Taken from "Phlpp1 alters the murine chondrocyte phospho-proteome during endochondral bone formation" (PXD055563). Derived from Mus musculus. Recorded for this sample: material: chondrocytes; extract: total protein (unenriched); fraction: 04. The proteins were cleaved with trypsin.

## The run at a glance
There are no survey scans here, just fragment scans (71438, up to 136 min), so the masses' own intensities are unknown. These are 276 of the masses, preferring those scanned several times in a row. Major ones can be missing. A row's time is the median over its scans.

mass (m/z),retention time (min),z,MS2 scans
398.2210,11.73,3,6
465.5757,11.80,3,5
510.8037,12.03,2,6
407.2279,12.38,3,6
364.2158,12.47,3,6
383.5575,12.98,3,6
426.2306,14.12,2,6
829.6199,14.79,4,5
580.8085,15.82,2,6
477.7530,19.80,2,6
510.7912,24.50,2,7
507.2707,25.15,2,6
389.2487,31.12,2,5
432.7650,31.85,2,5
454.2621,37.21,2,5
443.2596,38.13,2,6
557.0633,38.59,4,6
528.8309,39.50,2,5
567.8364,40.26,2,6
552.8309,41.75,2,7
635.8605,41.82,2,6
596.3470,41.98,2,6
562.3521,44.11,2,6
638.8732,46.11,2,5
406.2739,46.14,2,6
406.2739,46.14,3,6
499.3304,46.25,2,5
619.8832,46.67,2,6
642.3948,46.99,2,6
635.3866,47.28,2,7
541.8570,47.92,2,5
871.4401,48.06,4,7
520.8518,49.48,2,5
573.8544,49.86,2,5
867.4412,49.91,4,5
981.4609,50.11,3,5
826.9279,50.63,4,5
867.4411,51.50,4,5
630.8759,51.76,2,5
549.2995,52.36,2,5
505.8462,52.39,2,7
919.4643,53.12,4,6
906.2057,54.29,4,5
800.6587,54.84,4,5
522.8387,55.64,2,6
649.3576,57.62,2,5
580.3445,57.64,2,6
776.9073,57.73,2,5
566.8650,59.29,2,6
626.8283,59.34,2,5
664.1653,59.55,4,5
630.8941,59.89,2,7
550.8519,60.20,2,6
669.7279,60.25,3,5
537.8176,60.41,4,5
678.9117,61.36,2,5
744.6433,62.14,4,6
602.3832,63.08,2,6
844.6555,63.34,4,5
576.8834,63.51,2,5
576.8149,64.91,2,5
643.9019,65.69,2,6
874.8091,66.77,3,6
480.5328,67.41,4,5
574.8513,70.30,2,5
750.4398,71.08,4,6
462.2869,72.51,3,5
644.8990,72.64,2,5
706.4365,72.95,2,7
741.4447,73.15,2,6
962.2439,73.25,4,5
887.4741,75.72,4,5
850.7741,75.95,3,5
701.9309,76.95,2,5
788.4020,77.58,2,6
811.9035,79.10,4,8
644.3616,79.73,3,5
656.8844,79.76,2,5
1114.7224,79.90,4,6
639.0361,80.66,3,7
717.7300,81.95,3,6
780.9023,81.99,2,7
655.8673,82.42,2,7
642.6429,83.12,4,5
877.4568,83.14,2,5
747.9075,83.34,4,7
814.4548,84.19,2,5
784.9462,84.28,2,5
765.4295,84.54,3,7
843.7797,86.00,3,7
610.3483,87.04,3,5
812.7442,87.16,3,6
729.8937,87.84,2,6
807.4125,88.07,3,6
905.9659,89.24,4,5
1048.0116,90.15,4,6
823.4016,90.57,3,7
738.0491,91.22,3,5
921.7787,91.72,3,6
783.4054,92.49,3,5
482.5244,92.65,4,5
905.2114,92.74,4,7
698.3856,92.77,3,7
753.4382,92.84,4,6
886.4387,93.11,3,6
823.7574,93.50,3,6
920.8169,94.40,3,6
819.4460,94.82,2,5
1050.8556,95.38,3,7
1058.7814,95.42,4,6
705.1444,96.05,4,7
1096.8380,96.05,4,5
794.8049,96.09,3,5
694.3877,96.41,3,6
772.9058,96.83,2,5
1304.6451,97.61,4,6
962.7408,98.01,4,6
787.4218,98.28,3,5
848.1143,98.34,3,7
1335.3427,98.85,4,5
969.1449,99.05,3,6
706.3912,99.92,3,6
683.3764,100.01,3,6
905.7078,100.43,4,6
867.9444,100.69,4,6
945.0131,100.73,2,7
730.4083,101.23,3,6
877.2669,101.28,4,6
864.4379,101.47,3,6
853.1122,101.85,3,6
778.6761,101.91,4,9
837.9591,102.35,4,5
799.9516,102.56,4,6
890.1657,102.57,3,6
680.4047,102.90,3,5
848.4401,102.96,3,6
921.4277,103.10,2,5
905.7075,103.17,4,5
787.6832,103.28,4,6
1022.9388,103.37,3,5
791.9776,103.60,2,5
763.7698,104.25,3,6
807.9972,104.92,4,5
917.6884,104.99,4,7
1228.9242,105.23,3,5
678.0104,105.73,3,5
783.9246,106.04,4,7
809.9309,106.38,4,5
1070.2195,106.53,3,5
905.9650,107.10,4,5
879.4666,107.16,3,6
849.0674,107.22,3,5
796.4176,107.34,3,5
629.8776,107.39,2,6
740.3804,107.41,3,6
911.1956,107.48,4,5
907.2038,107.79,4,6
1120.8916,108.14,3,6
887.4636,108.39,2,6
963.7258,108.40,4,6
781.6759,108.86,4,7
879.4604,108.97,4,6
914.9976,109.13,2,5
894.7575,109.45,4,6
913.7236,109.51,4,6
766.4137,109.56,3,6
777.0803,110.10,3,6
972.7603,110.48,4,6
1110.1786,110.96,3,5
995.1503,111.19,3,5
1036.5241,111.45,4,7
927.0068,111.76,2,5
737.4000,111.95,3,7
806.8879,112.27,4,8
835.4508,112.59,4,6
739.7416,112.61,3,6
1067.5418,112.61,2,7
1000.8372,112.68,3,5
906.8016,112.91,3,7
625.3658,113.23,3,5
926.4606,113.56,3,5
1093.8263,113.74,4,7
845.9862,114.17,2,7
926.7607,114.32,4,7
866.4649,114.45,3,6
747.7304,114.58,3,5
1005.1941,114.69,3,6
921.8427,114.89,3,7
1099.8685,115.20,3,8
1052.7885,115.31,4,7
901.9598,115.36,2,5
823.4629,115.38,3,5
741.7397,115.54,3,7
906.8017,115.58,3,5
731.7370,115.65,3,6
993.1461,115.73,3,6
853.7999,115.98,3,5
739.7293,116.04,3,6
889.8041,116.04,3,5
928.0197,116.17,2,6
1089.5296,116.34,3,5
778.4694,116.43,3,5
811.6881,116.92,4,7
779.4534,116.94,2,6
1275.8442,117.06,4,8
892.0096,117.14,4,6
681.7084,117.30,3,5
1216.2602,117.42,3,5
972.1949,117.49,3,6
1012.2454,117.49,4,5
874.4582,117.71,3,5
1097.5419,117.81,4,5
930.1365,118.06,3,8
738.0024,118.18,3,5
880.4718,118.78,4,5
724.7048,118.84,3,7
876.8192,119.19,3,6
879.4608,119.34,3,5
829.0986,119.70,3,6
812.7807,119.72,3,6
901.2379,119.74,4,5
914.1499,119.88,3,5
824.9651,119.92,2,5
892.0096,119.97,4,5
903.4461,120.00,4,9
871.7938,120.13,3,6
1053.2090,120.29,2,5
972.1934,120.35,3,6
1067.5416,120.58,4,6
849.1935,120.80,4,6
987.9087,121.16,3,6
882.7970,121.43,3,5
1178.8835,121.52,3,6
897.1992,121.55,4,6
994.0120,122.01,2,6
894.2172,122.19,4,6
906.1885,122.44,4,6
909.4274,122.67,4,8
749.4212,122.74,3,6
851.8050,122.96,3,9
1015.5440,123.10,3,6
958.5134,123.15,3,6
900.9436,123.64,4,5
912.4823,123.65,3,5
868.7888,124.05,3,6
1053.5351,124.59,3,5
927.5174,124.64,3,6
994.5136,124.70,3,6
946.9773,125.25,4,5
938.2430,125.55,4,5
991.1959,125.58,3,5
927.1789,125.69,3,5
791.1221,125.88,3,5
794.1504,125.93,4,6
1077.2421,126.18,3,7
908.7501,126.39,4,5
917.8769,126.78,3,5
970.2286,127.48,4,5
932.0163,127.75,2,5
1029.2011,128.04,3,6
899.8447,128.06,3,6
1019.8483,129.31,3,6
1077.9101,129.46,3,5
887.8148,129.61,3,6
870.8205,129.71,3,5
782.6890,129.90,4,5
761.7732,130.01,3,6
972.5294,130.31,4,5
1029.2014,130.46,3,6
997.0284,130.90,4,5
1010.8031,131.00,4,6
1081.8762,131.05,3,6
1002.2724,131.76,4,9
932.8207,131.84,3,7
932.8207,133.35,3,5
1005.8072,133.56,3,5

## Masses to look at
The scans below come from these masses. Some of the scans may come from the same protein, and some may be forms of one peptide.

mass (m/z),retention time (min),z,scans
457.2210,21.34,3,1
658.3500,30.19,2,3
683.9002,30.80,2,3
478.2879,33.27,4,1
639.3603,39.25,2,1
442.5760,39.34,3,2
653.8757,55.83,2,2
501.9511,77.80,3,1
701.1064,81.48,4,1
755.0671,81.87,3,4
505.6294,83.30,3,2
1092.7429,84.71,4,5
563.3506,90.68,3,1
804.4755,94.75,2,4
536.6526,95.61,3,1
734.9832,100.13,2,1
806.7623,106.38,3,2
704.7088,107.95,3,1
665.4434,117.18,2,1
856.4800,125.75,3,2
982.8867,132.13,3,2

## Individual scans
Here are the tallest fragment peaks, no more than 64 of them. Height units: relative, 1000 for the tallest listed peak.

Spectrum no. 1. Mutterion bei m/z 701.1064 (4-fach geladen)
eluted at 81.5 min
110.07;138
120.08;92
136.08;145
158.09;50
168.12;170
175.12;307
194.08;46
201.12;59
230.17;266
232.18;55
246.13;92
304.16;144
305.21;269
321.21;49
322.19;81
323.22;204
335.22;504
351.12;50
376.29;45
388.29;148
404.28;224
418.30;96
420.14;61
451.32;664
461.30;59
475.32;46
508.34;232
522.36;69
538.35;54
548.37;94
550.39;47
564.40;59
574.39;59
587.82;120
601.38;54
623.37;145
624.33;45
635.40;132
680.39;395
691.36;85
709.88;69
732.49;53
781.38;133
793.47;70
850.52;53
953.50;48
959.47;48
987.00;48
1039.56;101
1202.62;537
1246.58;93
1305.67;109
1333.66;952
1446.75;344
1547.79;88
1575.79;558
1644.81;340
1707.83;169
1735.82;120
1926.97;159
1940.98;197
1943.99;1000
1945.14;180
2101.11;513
Assigned peaks: y1 (451.32); y2 (508.34); y3 (623.37); y4 (680.39); y5 (793.47); y6 (953.50); b7 (1039.56); b8 (1202.62); b9 (1333.66); b10 (1446.75); b11 (1575.79); b12 (1735.82); a9 (1305.67); a11 (1547.79); a12 (1707.83); immonium H (110.07); immonium Y (136.08); intact tag (305.21)
Candidates, best first:
1. [TMTpro]-RPHETGGYMLEC[Carbamidomethyl]LC[Carbamidomethyl]LGN[Deamidated]GK[TMTpro] - near certain

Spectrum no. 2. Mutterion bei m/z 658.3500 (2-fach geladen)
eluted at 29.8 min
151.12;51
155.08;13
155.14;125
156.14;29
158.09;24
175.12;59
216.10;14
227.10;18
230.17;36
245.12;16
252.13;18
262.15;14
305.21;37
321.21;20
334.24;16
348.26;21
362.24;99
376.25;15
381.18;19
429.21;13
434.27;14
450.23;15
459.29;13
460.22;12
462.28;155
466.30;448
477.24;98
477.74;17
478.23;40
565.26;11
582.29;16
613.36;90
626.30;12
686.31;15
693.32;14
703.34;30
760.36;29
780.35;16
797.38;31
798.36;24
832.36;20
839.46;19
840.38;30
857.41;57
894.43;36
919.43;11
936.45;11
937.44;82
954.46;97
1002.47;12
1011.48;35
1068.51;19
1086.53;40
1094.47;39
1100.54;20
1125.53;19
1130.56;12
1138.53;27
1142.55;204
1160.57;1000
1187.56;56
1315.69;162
Assigned peaks: y1 (175.12); y2 (262.15); y4 (477.24); y6 (703.34); y7 (760.36); y8 (857.41); y8++ (429.21); y9 (954.46); y9++ (477.74); b1 (362.24); b2 (459.29); b4 (613.36); b6 (839.46); y1-NH3 (158.09); y2-NH3 (245.12); y4-NH3 (460.22); y6-NH3 (686.31); y8-NH3 (840.38); y9-H2O (936.45); y9-NH3 (937.44); a1 (334.24); precursor (1315.69); int. PPG (252.13); int. PGPE (381.18); int. PPGPE (478.23); int. PPGPES (565.26); intact tag (305.21)
Candidates, best first:
1. [TMTpro]-GPPGPESQSR - near certain

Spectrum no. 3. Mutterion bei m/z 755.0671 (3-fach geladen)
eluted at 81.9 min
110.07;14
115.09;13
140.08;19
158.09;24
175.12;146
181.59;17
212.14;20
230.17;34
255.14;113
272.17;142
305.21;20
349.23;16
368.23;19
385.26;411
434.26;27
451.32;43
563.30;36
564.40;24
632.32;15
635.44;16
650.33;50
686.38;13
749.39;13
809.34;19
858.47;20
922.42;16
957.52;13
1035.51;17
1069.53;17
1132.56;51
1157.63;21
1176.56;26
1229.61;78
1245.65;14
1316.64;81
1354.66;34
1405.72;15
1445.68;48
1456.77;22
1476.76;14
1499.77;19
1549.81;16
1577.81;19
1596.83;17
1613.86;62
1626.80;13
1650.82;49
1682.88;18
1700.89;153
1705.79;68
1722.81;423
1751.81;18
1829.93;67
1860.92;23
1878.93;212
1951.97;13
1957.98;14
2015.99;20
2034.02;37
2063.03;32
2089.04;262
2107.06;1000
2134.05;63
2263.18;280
Assigned peaks: none made
Candidates, best first: none found

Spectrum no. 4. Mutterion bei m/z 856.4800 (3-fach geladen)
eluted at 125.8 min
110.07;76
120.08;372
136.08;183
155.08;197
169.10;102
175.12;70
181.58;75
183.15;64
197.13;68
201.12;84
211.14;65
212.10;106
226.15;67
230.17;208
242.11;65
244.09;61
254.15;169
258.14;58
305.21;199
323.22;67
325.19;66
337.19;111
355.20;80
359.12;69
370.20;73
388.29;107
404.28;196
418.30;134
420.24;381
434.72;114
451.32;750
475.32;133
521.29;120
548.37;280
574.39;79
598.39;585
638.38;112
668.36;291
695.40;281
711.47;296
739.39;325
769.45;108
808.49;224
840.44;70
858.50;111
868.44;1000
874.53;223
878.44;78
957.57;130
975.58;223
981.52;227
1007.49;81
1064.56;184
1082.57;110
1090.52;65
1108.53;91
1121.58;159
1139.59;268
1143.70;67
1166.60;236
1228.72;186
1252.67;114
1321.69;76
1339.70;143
Assigned peaks: y1 (451.32); y2 (598.39); y3 (711.47); y4 (874.53); y5 (975.58); y8 (1228.72); b1 (420.24); b2 (521.29); b3 (668.36); b4 (739.39); b5 (868.44); b6 (981.52); b7 (1082.57); b8 (1139.59); b9 (1252.67); b10 (1339.70); y5-H2O (957.57); b7-H2O (1064.56); b8-H2O (1121.58); b10-H2O (1321.69); a5 (840.44); int. PG (155.08); int. LS (201.12); int. SPG (242.11); int. PGV (254.15); int. GLS (258.14); int. GLSP (355.20); immonium F (120.08); immonium Y (136.08); intact tag (305.21)
Candidates, best first:
1. [TMTpro]-N[Deamidated]TFAEITGLSPGVTYLFK[TMTpro] - near certain

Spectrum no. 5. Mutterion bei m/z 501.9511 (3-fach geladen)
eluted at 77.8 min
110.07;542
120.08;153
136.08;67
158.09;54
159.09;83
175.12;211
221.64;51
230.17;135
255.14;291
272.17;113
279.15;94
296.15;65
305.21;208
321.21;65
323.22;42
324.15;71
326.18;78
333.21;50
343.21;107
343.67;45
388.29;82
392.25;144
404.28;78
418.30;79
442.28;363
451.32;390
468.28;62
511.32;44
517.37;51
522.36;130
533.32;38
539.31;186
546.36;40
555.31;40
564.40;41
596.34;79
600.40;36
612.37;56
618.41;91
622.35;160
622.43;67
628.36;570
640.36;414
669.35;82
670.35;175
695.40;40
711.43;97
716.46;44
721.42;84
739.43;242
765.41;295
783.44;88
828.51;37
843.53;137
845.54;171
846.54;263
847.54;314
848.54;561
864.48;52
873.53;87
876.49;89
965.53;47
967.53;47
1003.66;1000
Assigned peaks: y1 (175.12); y2 (272.17); y3 (343.21); y4 (442.28); y4++ (221.64); y5 (628.36); y6 (765.41); y7 (864.48); y8 (965.53); b1 (392.25); b2 (539.31); b3 (640.36); b4 (739.43); b5 (876.49); y1-NH3 (158.09); y2-NH3 (255.14); y3-NH3 (326.18); b3-H2O (622.35); b4-H2O (721.42); a2 (511.32); a3 (612.37); a4 (711.43); int. HW-CO (296.15); int. HW (324.15); immonium H (110.07); immonium F (120.08); immonium W (159.09); intact tag (305.21)
Candidates, best first:
1. [TMTpro]-SFTVHWVAPR - near certain

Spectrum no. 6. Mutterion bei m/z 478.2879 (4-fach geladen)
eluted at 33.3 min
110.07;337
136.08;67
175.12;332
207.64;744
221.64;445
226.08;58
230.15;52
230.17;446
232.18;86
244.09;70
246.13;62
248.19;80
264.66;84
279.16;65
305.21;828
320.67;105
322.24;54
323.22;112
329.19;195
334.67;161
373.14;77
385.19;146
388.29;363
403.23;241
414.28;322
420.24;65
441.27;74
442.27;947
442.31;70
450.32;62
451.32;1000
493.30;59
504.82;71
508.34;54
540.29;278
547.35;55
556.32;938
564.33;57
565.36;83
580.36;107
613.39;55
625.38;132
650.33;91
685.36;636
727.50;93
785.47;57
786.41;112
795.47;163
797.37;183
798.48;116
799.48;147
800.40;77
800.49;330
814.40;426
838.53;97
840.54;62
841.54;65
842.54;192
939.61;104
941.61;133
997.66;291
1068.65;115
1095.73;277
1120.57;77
Assigned peaks: y1 (451.32); y2++ (442.31); y3 (997.66); y5++ (613.39); b1 (442.27); b1++ (221.64); b2 (556.32); b3 (685.36); b4 (814.40); b3-NH3++ (334.67); b4-NH3 (797.37); a1 (414.28); a4 (786.41); int. NE-H2O (226.08); int. NE (244.09); int. NEE (373.14); int. NK[TMTpro] (547.35); immonium H (110.07); intact tag (305.21)
Candidates, best first:
1. [TMTpro]-HNEEVNK[TMTpro]K[TMTpro] - near certain

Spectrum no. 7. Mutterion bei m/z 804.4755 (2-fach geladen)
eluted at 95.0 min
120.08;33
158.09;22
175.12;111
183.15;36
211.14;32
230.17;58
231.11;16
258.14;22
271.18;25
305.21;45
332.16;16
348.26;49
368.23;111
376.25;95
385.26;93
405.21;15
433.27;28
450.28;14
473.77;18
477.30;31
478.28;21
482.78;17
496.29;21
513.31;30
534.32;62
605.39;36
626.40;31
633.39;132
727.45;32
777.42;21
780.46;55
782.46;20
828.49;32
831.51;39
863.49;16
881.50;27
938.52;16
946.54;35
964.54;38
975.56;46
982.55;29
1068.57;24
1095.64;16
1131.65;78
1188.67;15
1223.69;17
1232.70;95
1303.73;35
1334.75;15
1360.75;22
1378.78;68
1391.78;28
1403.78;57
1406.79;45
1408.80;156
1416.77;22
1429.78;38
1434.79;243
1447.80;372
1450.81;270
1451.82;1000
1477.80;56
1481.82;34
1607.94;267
Assigned peaks: y1 (175.12); y3 (385.26); y4 (513.31); y5 (626.40); y6 (727.45); y7 (828.49); y8 (975.56); y10 (1131.65); y11 (1232.70); b1 (376.25); b2 (477.30); b3 (534.32); b4 (633.39); b5 (780.46); b6 (881.50); b7 (982.55); b8 (1095.64); b9 (1223.69); y1-NH3 (158.09); y2-NH3 (271.18); y3-NH3 (368.23); y4-NH3 (496.29); b6-H2O (863.49); b7-H2O (964.54); a1 (348.26); a4 (605.39); precursor (1607.94); int. TGV (258.14); int. TGVF (405.21); immonium F (120.08); intact tag (305.21)
Candidates, best first:
1. [TMTpro]-ATGVFTTLQPLR - near certain

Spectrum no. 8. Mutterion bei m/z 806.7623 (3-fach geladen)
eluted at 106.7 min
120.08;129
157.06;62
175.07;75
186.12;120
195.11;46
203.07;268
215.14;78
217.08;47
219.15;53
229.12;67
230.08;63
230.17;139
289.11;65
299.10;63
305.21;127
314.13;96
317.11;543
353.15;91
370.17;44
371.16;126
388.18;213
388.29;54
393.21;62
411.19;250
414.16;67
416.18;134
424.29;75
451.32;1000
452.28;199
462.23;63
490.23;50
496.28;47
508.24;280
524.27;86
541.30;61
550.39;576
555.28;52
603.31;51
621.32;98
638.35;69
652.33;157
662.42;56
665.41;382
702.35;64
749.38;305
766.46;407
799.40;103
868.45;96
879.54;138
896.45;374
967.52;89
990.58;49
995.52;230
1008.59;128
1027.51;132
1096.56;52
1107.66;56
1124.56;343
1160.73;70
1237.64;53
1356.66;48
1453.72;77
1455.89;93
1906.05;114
Assigned peaks: y1 (451.32); y2 (550.39); y3 (665.41); y4 (766.46); y5 (879.54); y6 (1008.59); y7 (1107.66); y14 (1906.05); b2 (203.07); b3 (317.11); b4 (416.18); y6-H2O (990.58); b3-H2O (299.10); a2 (175.07); a3 (289.11); a4 (388.18); int. PP (195.11); int. LT (215.14); int. TD (217.08); int. DL (229.12); int. DN (230.08); int. PTD (314.13); int. PPPT (393.21); int. PPTD (411.19); int. PPPTD (508.24); int. PPTDL (524.27); int. PTDLQ (555.28); int. PPPTDL (621.32); int. PPTDLQ (652.33); int. PTDLQF (702.35); immonium F (120.08); intact tag (305.21)
Candidates, best first:
1. SDNVPPPTDLQFVELTDVK[TMTpro] - near certain

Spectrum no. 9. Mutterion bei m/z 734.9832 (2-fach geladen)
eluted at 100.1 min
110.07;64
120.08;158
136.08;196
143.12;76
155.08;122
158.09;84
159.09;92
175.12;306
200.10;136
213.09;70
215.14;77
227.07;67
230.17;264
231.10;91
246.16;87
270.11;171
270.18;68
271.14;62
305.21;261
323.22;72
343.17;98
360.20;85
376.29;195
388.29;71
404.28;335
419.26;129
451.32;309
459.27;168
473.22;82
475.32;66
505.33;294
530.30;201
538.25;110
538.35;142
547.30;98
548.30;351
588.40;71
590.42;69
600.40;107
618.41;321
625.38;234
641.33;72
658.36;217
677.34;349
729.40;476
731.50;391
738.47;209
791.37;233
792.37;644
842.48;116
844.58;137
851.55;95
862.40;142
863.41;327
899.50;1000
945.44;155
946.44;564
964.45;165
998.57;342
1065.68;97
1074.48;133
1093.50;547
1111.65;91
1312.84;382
Assigned peaks: y1 (451.32); y2 (538.35); y3 (625.38); y4 (738.47); y5 (851.55); y7 (1065.68); b1 (404.28); b2 (505.33); b3 (618.41); b4 (731.50); b5 (844.58); b3-H2O (600.40); a1 (376.29); a3 (590.42); intact tag (305.21)
Candidates, best first:
1. [TMTpro]-VTLLLSSK[TMTpro] - near certain
Another precursor seems to contribute: [TMTpro]-NEEDATELVGLAQAVNAR, 3+, precursor 735.39. Ions: y1 (175.12); y2 (246.16); y3 (360.20); y4 (459.27); y5 (530.30); b2 (548.30); y6 (658.36); b3 (677.34); y7 (729.40); b4 (792.37); y8 (842.48); b5 (863.41); y9 (899.50); b6 (964.45); y10 (998.57); b7 (1093.50); y11 (1111.65)

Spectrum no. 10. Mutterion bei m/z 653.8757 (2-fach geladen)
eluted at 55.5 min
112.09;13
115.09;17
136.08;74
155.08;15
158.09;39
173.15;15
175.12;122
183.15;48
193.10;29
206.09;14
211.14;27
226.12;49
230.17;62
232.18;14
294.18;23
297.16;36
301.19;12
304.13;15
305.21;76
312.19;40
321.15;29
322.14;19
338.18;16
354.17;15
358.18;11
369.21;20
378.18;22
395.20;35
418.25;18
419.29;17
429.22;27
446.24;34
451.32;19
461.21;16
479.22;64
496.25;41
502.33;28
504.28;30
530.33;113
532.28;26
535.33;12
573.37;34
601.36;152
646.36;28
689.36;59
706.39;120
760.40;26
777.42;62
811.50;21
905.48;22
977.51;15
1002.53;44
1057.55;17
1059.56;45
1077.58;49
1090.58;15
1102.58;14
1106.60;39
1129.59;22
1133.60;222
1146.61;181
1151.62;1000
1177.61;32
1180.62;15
Assigned peaks: y1 (175.12); y2 (338.18); y3 (395.20); y4 (496.25); y6 (706.39); y7 (777.42); y8 (905.48); b2 (530.33); b3 (601.36); b5 (811.50); y1-NH3 (158.09); y2-NH3 (321.15); y3-NH3 (378.18); y4-NH3 (479.22); y6-NH3 (689.36); y7-NH3 (760.40); a2 (502.33); a3 (573.37); int. PIT-H2O (294.18); int. QAP (297.16); int. TGY-H2O (304.13); int. PIT (312.19); int. TGY (322.14); int. PITG (369.21); int. PITGY (532.28); immonium R-NH3 (112.09); immonium Y (136.08); intact tag (305.21)
Candidates, best first:
1. [TMTpro]-PQAPITGYR - near certain

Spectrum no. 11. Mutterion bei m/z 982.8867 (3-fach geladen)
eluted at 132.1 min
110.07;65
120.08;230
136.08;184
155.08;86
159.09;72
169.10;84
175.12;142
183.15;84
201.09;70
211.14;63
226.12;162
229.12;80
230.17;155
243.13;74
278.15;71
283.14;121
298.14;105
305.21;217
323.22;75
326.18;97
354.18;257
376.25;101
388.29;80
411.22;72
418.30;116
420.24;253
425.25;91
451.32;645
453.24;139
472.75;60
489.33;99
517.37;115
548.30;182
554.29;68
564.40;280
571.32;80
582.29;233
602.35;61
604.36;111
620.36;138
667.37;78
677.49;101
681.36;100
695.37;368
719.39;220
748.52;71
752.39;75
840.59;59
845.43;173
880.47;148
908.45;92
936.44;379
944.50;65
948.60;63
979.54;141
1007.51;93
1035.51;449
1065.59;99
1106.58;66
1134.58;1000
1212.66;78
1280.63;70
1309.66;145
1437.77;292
Assigned peaks: y1 (451.32); y2 (564.40); y3 (677.49); y4 (748.52); y6 (948.60); b1 (376.25); b2 (489.33); b3 (604.36); b4 (719.39); b6 (936.44); b7 (1035.51); b8 (1134.58); a6 (908.45); a7 (1007.51); a8 (1106.58); int. PGA (226.12); int. PGAG (283.14); int. PGAGA (354.18); int. PGAGAV (453.24); intact tag (305.21)
Candidates, best first:
1. [TMTpro]-AIDDGC[Carbamidomethyl]VVPGAGAVEVALAEALIK[TMTpro] - near certain

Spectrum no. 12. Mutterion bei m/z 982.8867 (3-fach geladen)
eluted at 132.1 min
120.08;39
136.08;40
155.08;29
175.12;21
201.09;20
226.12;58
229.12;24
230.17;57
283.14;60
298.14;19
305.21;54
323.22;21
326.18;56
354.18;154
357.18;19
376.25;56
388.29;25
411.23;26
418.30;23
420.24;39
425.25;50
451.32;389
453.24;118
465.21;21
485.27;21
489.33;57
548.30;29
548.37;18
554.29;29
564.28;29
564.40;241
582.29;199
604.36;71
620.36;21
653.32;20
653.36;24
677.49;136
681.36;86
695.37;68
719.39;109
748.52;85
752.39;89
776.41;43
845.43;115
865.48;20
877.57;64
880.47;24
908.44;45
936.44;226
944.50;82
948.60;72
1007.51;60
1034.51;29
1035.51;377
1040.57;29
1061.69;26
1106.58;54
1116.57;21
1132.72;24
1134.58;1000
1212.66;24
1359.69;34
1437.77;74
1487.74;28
Same precursor as scan 11 and at about the same time. The peaks in common include that scan's b6, b7, b8, y1, y2, y3, y4 and y6.
Assigned peaks: y1 (451.32); y2 (564.40); y3 (677.49); y4 (748.52); y5 (877.57); y6 (948.60); y7 (1061.69); y8 (1132.72); b1 (376.25); b2 (489.33); b3 (604.36); b4 (719.39); b5 (776.41); b6 (936.44); b7 (1035.51); b8 (1134.58); b11 (1359.69); b13 (1487.74); b8-H2O (1116.57); a6 (908.44); a7 (1007.51); a8 (1106.58); int. PG (155.08); int. AE (201.09); int. PGA (226.12); int. ID (229.12); int. PGAG (283.14); int. PGAGA (354.18); int. GAVE (357.18); int. PGAGAV (453.24); intact tag (305.21)
Candidates, best first:
1. [TMTpro]-AIDDGC[Carbamidomethyl]VVPGAGAVEVALAEALIK[TMTpro] - near certain

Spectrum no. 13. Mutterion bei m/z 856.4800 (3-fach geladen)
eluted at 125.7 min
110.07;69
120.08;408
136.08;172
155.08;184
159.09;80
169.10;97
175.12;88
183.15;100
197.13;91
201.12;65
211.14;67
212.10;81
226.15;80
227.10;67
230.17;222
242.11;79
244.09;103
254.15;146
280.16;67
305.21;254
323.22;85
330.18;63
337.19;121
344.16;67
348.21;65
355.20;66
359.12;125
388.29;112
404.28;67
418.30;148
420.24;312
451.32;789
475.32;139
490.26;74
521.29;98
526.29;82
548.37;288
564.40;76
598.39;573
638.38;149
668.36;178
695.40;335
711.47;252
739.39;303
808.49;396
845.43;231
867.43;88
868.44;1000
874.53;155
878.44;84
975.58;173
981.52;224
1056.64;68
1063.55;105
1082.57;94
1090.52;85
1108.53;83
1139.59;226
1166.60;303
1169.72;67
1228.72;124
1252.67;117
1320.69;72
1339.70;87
Same precursor as scan 4 and at about the same time. The peaks in common include that scan's b9, b10, y1, y2, y3, y4, y5 and y8.
Assigned peaks: y1 (451.32); y2 (598.39); y3 (711.47); y4 (874.53); y5 (975.58); y8 (1228.72); b1 (420.24); b2 (521.29); b3 (668.36); b4 (739.39); b5 (868.44); b6 (981.52); b7 (1082.57); b8 (1139.59); b9 (1252.67); b10 (1339.70); y6-H2O (1056.64); int. PG (155.08); int. LS (201.12); int. SPG (242.11); int. PGV (254.15); int. GLSP (355.20); immonium F (120.08); immonium Y (136.08); intact tag (305.21)
Candidates, best first:
1. [TMTpro]-N[Deamidated]TFAEITGLSPGVTYLFK[TMTpro] - near certain

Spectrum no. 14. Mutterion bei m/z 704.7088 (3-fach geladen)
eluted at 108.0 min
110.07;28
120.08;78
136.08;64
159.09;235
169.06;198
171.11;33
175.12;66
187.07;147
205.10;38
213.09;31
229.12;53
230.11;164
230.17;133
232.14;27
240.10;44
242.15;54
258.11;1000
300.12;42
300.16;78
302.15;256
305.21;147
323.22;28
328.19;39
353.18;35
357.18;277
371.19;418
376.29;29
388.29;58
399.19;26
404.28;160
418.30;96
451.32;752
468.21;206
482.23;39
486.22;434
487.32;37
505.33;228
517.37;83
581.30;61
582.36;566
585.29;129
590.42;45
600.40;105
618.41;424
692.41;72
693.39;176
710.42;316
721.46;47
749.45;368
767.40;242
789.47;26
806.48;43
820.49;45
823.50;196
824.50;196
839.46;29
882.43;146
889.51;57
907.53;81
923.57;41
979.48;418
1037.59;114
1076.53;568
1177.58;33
Assigned peaks: y1 (175.12); y4 (482.23); y5 (581.30); y7 (767.40); y8 (882.43); y9 (979.48); y10 (1076.53); y11 (1177.58); b1 (404.28); b2 (505.33); b3 (618.41); b4 (749.45); b2-H2O (487.32); b3-H2O (600.40); a1 (376.29); a3 (590.42); a4 (721.46); int. PDS (300.12); int. PDSV (399.19); int. PDSVVS (585.29); immonium Y (136.08); immonium W (159.09); intact tag (305.21)
Candidates, best first:
1. [TMTpro]-VTIMWTPPDSVVSGYR - near certain

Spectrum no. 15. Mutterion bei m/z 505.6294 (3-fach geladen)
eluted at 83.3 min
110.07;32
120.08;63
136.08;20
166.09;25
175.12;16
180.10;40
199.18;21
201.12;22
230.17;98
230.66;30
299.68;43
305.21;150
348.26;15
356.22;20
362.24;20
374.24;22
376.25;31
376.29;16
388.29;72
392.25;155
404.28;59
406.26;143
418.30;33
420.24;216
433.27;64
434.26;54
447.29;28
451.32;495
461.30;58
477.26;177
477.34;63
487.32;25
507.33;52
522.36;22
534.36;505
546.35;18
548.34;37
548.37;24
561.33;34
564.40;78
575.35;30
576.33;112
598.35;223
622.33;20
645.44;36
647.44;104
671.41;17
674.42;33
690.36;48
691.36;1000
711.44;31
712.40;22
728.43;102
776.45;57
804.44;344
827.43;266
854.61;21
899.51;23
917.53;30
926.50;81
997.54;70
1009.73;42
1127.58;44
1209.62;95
Assigned peaks: y1 (451.32); y2 (598.35); y2++ (299.68); y3 (711.44); y3++ (356.22); b1 (420.24); b2 (477.26); b3 (576.33); b4 (691.36); b5 (804.44); b6 (917.53); y2-CH4SO (534.36); y3-CH4SO (647.44); b6-H2O (899.51); a1 (392.25); a3 (548.34); a5 (776.45); intact tag (305.21)
Candidates, best first:
1. [TMTpro]-N[Deamidated]GVDLLM[Oxidation]K[TMTpro] - near certain

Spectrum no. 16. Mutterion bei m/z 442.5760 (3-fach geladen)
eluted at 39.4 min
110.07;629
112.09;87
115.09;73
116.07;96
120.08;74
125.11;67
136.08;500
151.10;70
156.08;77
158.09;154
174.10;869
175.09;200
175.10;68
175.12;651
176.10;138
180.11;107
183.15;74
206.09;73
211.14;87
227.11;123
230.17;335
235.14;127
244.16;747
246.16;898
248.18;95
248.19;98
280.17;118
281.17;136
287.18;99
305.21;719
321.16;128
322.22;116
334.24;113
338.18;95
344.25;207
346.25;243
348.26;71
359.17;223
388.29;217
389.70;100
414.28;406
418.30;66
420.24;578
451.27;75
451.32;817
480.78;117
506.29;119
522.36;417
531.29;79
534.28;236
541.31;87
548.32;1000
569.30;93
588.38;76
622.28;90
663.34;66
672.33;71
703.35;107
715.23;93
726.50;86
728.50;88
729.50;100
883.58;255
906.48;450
Assigned peaks: y1 (175.12); y2 (338.18); y3 (451.27); y4 (548.32); y5 (663.34); y7 (906.48); b1 (420.24); b4++ (389.70); y1-NH3 (158.09); y2-NH3 (321.16); y4-NH3 (531.29); int. SRD (359.17); immonium R-NH3 (112.09); immonium Y (136.08); intact tag (305.21)
Candidates, best first:
1. [TMTpro]-DSRDPLYR - near certain

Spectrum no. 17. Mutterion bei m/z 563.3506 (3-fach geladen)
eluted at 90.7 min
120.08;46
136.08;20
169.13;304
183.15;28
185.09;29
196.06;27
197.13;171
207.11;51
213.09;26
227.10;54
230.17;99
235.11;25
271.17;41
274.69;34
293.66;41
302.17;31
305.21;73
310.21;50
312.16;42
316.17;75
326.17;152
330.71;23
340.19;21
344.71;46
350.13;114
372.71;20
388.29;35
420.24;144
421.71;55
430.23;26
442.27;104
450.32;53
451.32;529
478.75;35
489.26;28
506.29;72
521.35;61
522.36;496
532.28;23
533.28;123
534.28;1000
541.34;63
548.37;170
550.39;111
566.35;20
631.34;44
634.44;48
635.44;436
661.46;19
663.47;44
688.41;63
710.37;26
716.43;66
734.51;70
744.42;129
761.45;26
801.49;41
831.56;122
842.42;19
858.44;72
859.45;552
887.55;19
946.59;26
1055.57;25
Assigned peaks: y1 (451.32); y2 (548.37); y2++ (274.69); y3 (661.46); y5 (887.55); b1 (442.27); b2 (541.34); b2++ (271.17); b3 (688.41); b3++ (344.71); b4 (801.49); immonium F (120.08); intact tag (305.21)
Candidates, best first:
1. [TMTpro]-HVFLPELPK[TMTpro] - near certain
Another precursor seems to contribute: [TMTpro]-DNPLDPVLAK[TMTpro], 3+, precursor 564.01. Ions: y2 (522.36); b2 (534.28); b3 (631.34); y3 (635.44); y4 (734.51); b4 (744.42); y5 (831.56); b5 (859.45); y6 (946.59); b7 (1055.57)

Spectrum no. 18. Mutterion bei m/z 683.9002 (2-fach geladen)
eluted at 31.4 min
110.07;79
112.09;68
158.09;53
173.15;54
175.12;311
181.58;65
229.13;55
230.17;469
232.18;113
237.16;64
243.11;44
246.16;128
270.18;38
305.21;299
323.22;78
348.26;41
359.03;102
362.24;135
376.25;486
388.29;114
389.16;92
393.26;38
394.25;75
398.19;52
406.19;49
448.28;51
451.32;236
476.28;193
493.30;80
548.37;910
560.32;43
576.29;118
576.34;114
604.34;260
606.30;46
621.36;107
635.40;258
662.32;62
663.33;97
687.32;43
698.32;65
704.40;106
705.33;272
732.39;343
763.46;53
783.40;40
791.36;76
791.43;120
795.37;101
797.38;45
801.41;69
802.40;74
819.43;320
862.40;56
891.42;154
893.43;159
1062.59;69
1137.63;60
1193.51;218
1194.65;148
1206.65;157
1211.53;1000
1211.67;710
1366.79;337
Assigned peaks: y1 (451.32); y2 (548.37); y3 (635.40); y4 (763.46); b1 (362.24); b2 (476.28); b3 (604.34); b4 (732.39); b5 (819.43); b5-H2O (801.41); b5-NH3 (802.40); a2 (448.28); a3 (576.34); a4 (704.40); a5 (791.43); precursor (1366.79); intact tag (305.21)
Candidates, best first:
1. [TMTpro]-GNQQSPK[TMTpro] - near certain
Another precursor seems to contribute: [TMTpro]-GGEDEAVC[Carbamidomethyl]AR, 2+, precursor 684.33. Ions: y1 (175.12); y2 (246.16); y3 (406.19); y5 (576.29); b4 (663.33); y6 (705.33)

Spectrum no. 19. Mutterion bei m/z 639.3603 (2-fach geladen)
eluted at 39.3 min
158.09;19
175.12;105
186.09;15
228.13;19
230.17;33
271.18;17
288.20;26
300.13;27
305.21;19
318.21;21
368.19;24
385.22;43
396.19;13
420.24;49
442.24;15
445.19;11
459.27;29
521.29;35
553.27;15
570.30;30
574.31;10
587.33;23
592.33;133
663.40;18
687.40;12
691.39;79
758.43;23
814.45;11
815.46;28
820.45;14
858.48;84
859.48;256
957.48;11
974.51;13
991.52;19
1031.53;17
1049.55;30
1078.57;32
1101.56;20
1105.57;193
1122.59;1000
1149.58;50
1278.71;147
Assigned peaks: y1 (175.12); y2 (288.20); y4 (459.27); y5 (587.33); y8 (858.48); b1 (420.24); b2 (521.29); b3 (592.33); b4 (691.39); y1-NH3 (158.09); y2-NH3 (271.18); y3-NH3 (385.22); y4-NH3 (442.24); y5-NH3 (570.30); b3-H2O (574.31); a4 (663.40); int. QGN (300.13); intact tag (305.21)
Candidates, best first:
1. [TMTpro]-DTAVQGNIR - near certain

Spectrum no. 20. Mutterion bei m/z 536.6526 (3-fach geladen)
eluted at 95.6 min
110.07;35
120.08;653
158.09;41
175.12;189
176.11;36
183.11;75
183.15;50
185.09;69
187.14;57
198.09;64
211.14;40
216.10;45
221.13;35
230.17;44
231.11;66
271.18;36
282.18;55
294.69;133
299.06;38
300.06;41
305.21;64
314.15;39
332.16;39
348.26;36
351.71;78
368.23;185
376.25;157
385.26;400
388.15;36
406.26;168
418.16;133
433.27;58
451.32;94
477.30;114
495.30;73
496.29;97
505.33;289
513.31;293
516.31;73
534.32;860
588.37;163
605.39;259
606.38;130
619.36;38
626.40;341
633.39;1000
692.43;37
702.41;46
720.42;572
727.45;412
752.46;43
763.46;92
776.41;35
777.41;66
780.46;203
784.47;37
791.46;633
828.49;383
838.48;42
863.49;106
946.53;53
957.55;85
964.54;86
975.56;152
The same neutral mass as scan 7, at another charge. Shared peaks include scan 7's b5, y1, y3, y4, y5, y6, y7 and y8.
Assigned peaks: y1 (175.12); y3 (385.26); y4 (513.31); y5 (626.40); y6 (727.45); y7 (828.49); y8 (975.56); b1 (376.25); b2 (477.30); b3 (534.32); b4 (633.39); b5 (780.46); y1-NH3 (158.09); y2-NH3 (271.18); y3-NH3 (368.23); y4-H2O (495.30); y4-NH3 (496.29); y8-H2O (957.55); b3-H2O (516.31); b6-H2O (863.49); b7-H2O (964.54); a1 (348.26); a4 (605.39); a5 (752.46); int. PL-CO (183.15); int. PL (211.14); immonium F (120.08); intact tag (305.21)
Candidates, best first:
1. [TMTpro]-ATGVFTTLQPLR - near certain

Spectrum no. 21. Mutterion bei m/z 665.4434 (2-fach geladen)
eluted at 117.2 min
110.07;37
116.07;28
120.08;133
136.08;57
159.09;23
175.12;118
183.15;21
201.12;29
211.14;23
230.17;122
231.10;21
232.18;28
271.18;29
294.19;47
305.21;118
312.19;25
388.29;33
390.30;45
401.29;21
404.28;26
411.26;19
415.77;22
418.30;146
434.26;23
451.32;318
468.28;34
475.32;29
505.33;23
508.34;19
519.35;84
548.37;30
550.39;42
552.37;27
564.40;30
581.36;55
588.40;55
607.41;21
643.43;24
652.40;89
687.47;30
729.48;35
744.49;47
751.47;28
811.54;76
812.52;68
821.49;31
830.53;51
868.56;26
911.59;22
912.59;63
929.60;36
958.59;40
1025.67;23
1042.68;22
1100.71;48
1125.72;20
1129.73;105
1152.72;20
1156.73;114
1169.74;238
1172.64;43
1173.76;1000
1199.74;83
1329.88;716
Assigned peaks: y1 (175.12); y3 (401.29); y7 (811.54); y8 (912.59); b1 (418.30); b2 (519.35); b4 (729.48); b5 (830.53); b6 (929.60); b7 (1042.68); y2-NH3 (271.18); b5-H2O (812.52); b6-H2O (911.59); a1 (390.30); a3 (588.40); precursor (1329.88); intact tag (305.21)
Candidates, best first:
1. [TMTpro]-LTPLTVLLR - near certain

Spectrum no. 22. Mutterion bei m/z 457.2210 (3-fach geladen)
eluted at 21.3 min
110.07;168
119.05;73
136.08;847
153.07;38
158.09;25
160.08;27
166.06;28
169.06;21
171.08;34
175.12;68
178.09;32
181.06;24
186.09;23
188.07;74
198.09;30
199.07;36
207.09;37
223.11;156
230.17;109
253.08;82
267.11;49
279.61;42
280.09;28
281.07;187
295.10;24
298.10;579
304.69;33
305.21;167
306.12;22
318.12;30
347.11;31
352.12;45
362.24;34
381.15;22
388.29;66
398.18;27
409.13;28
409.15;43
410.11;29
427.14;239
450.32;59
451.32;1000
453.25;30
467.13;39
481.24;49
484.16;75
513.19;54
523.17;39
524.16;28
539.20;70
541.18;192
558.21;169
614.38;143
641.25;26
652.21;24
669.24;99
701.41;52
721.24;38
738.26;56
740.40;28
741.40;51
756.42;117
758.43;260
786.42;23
Assigned peaks: y1 (451.32); y2 (614.38); y3 (701.41); b2 (298.10); b3 (427.14); b4 (484.16); b5 (541.18); b6 (669.24); b2-H2O (280.09); b3-H2O (409.13); b5-H2O (523.17); b6-NH3 (652.21); b7-H2O (738.26); a5 (513.19); a6 (641.25); int. GQ-CO (158.09); int. GQ (186.09); int. HE (267.11); int. HEGG (381.15); immonium H (110.07); immonium Y (136.08); intact tag (305.21)
Candidates, best first:
1. C[Carbamidomethyl]HEGGQSYK[TMTpro] - near certain

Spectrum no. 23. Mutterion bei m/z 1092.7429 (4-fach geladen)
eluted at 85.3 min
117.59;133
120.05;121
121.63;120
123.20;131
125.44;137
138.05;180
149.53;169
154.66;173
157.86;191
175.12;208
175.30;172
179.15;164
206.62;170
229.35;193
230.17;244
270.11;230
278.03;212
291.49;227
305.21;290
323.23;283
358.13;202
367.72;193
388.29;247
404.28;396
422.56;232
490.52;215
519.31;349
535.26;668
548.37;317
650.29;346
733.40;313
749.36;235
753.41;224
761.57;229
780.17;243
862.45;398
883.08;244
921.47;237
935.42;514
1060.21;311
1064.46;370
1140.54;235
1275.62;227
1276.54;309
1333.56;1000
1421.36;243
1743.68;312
Assigned peaks: y1 (175.12); y4 (535.26); y5 (650.29); y6 (749.36); y8 (935.42); y9 (1064.46); y11 (1276.54); y12 (1333.56); b1 (404.28); b2 (519.31); b4 (733.40); b5 (862.45); b7 (1140.54); int. GPD (270.11); intact tag (305.21)
Candidates, best first:
1. [TMTpro]-VDVDEYDENK[TMTpro]FVDEEDGGDGQAGPDEGEVDSC[Carbamidomethyl]LR - very likely

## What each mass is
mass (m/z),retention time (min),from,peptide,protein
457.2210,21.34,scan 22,C[Carbamidomethyl]HEGGQSYK[TMTpro],Fn1
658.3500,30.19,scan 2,[TMTpro]-GPPGPESQSR,Ncoa5
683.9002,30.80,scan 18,[TMTpro]-GNQQSPK[TMTpro],Fn1
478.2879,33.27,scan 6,[TMTpro]-HNEEVNK[TMTpro]K[TMTpro],Champ1
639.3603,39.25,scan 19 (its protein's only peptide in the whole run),[TMTpro]-DTAVQGNIR,Pef1 (rests on one peptide)
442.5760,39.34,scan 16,[TMTpro]-DSRDPLYR,Ncoa5
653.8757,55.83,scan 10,[TMTpro]-PQAPITGYR,Fn1
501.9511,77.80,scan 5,[TMTpro]-SFTVHWVAPR,Fn1
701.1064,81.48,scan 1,[TMTpro]-RPHETGGYMLEC[Carbamidomethyl]LC[Carbamidomethyl]LGN[Deamidated]GK[TMTpro],Fn1
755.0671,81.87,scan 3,unassigned,-
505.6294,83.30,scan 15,[TMTpro]-N[Deamidated]GVDLLM[Oxidation]K[TMTpro],Arpc5
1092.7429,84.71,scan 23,[TMTpro]-VDVDEYDENK[TMTpro]FVDEEDGGDGQAGPDEGEVDSC[Carbamidomethyl]LR,Arpc5
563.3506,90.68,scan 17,[TMTpro]-HVFLPELPK[TMTpro],Champ1
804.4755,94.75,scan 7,[TMTpro]-ATGVFTTLQPLR,Fn1
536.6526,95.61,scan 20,[TMTpro]-ATGVFTTLQPLR,Fn1
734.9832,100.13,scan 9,[TMTpro]-VTLLLSSK[TMTpro],Rbm12
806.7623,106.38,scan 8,SDNVPPPTDLQFVELTDVK[TMTpro],Fn1
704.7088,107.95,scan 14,[TMTpro]-VTIMWTPPDSVVSGYR,Fn1
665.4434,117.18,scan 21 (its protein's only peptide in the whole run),[TMTpro]-LTPLTVLLR,Brd1 (rests on one peptide)
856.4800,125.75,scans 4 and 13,[TMTpro]-N[Deamidated]TFAEITGLSPGVTYLFK[TMTpro],Fn1
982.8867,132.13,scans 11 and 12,[TMTpro]-AIDDGC[Carbamidomethyl]VVPGAGAVEVALAEALIK[TMTpro],Cct6a

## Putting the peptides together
- Scans 1, 4, 5, 7, 8, 10, 13, 14, 18, 20 and 22: 9 peptides of Fibronectin (Fn1, P11276). These scans cover residues 142-150, 157-175, 833-841, 903-937, 958-975, 1070-1088 and 1463-1472 of its 2477 residues.
- Scans 2 and 16: 2 peptides of Nuclear receptor coactivator 5 (Ncoa5, Q91W39). These scans cover residues 115-122 and 156-165 of its 579 residues.
- Scans 6 and 17: 2 peptides of Chromosome alignment-maintaining phosphoprotein 1 (Champ1, Q8K327). These scans cover residues 547-555 and 781-788 of its 802 residues.
- Scans 15 and 23: 2 peptides of Actin-related protein 2/3 complex subunit 5 (Arpc5, Q9CPW4). These scans cover residues 14-47 and 101-108 of its 151 residues.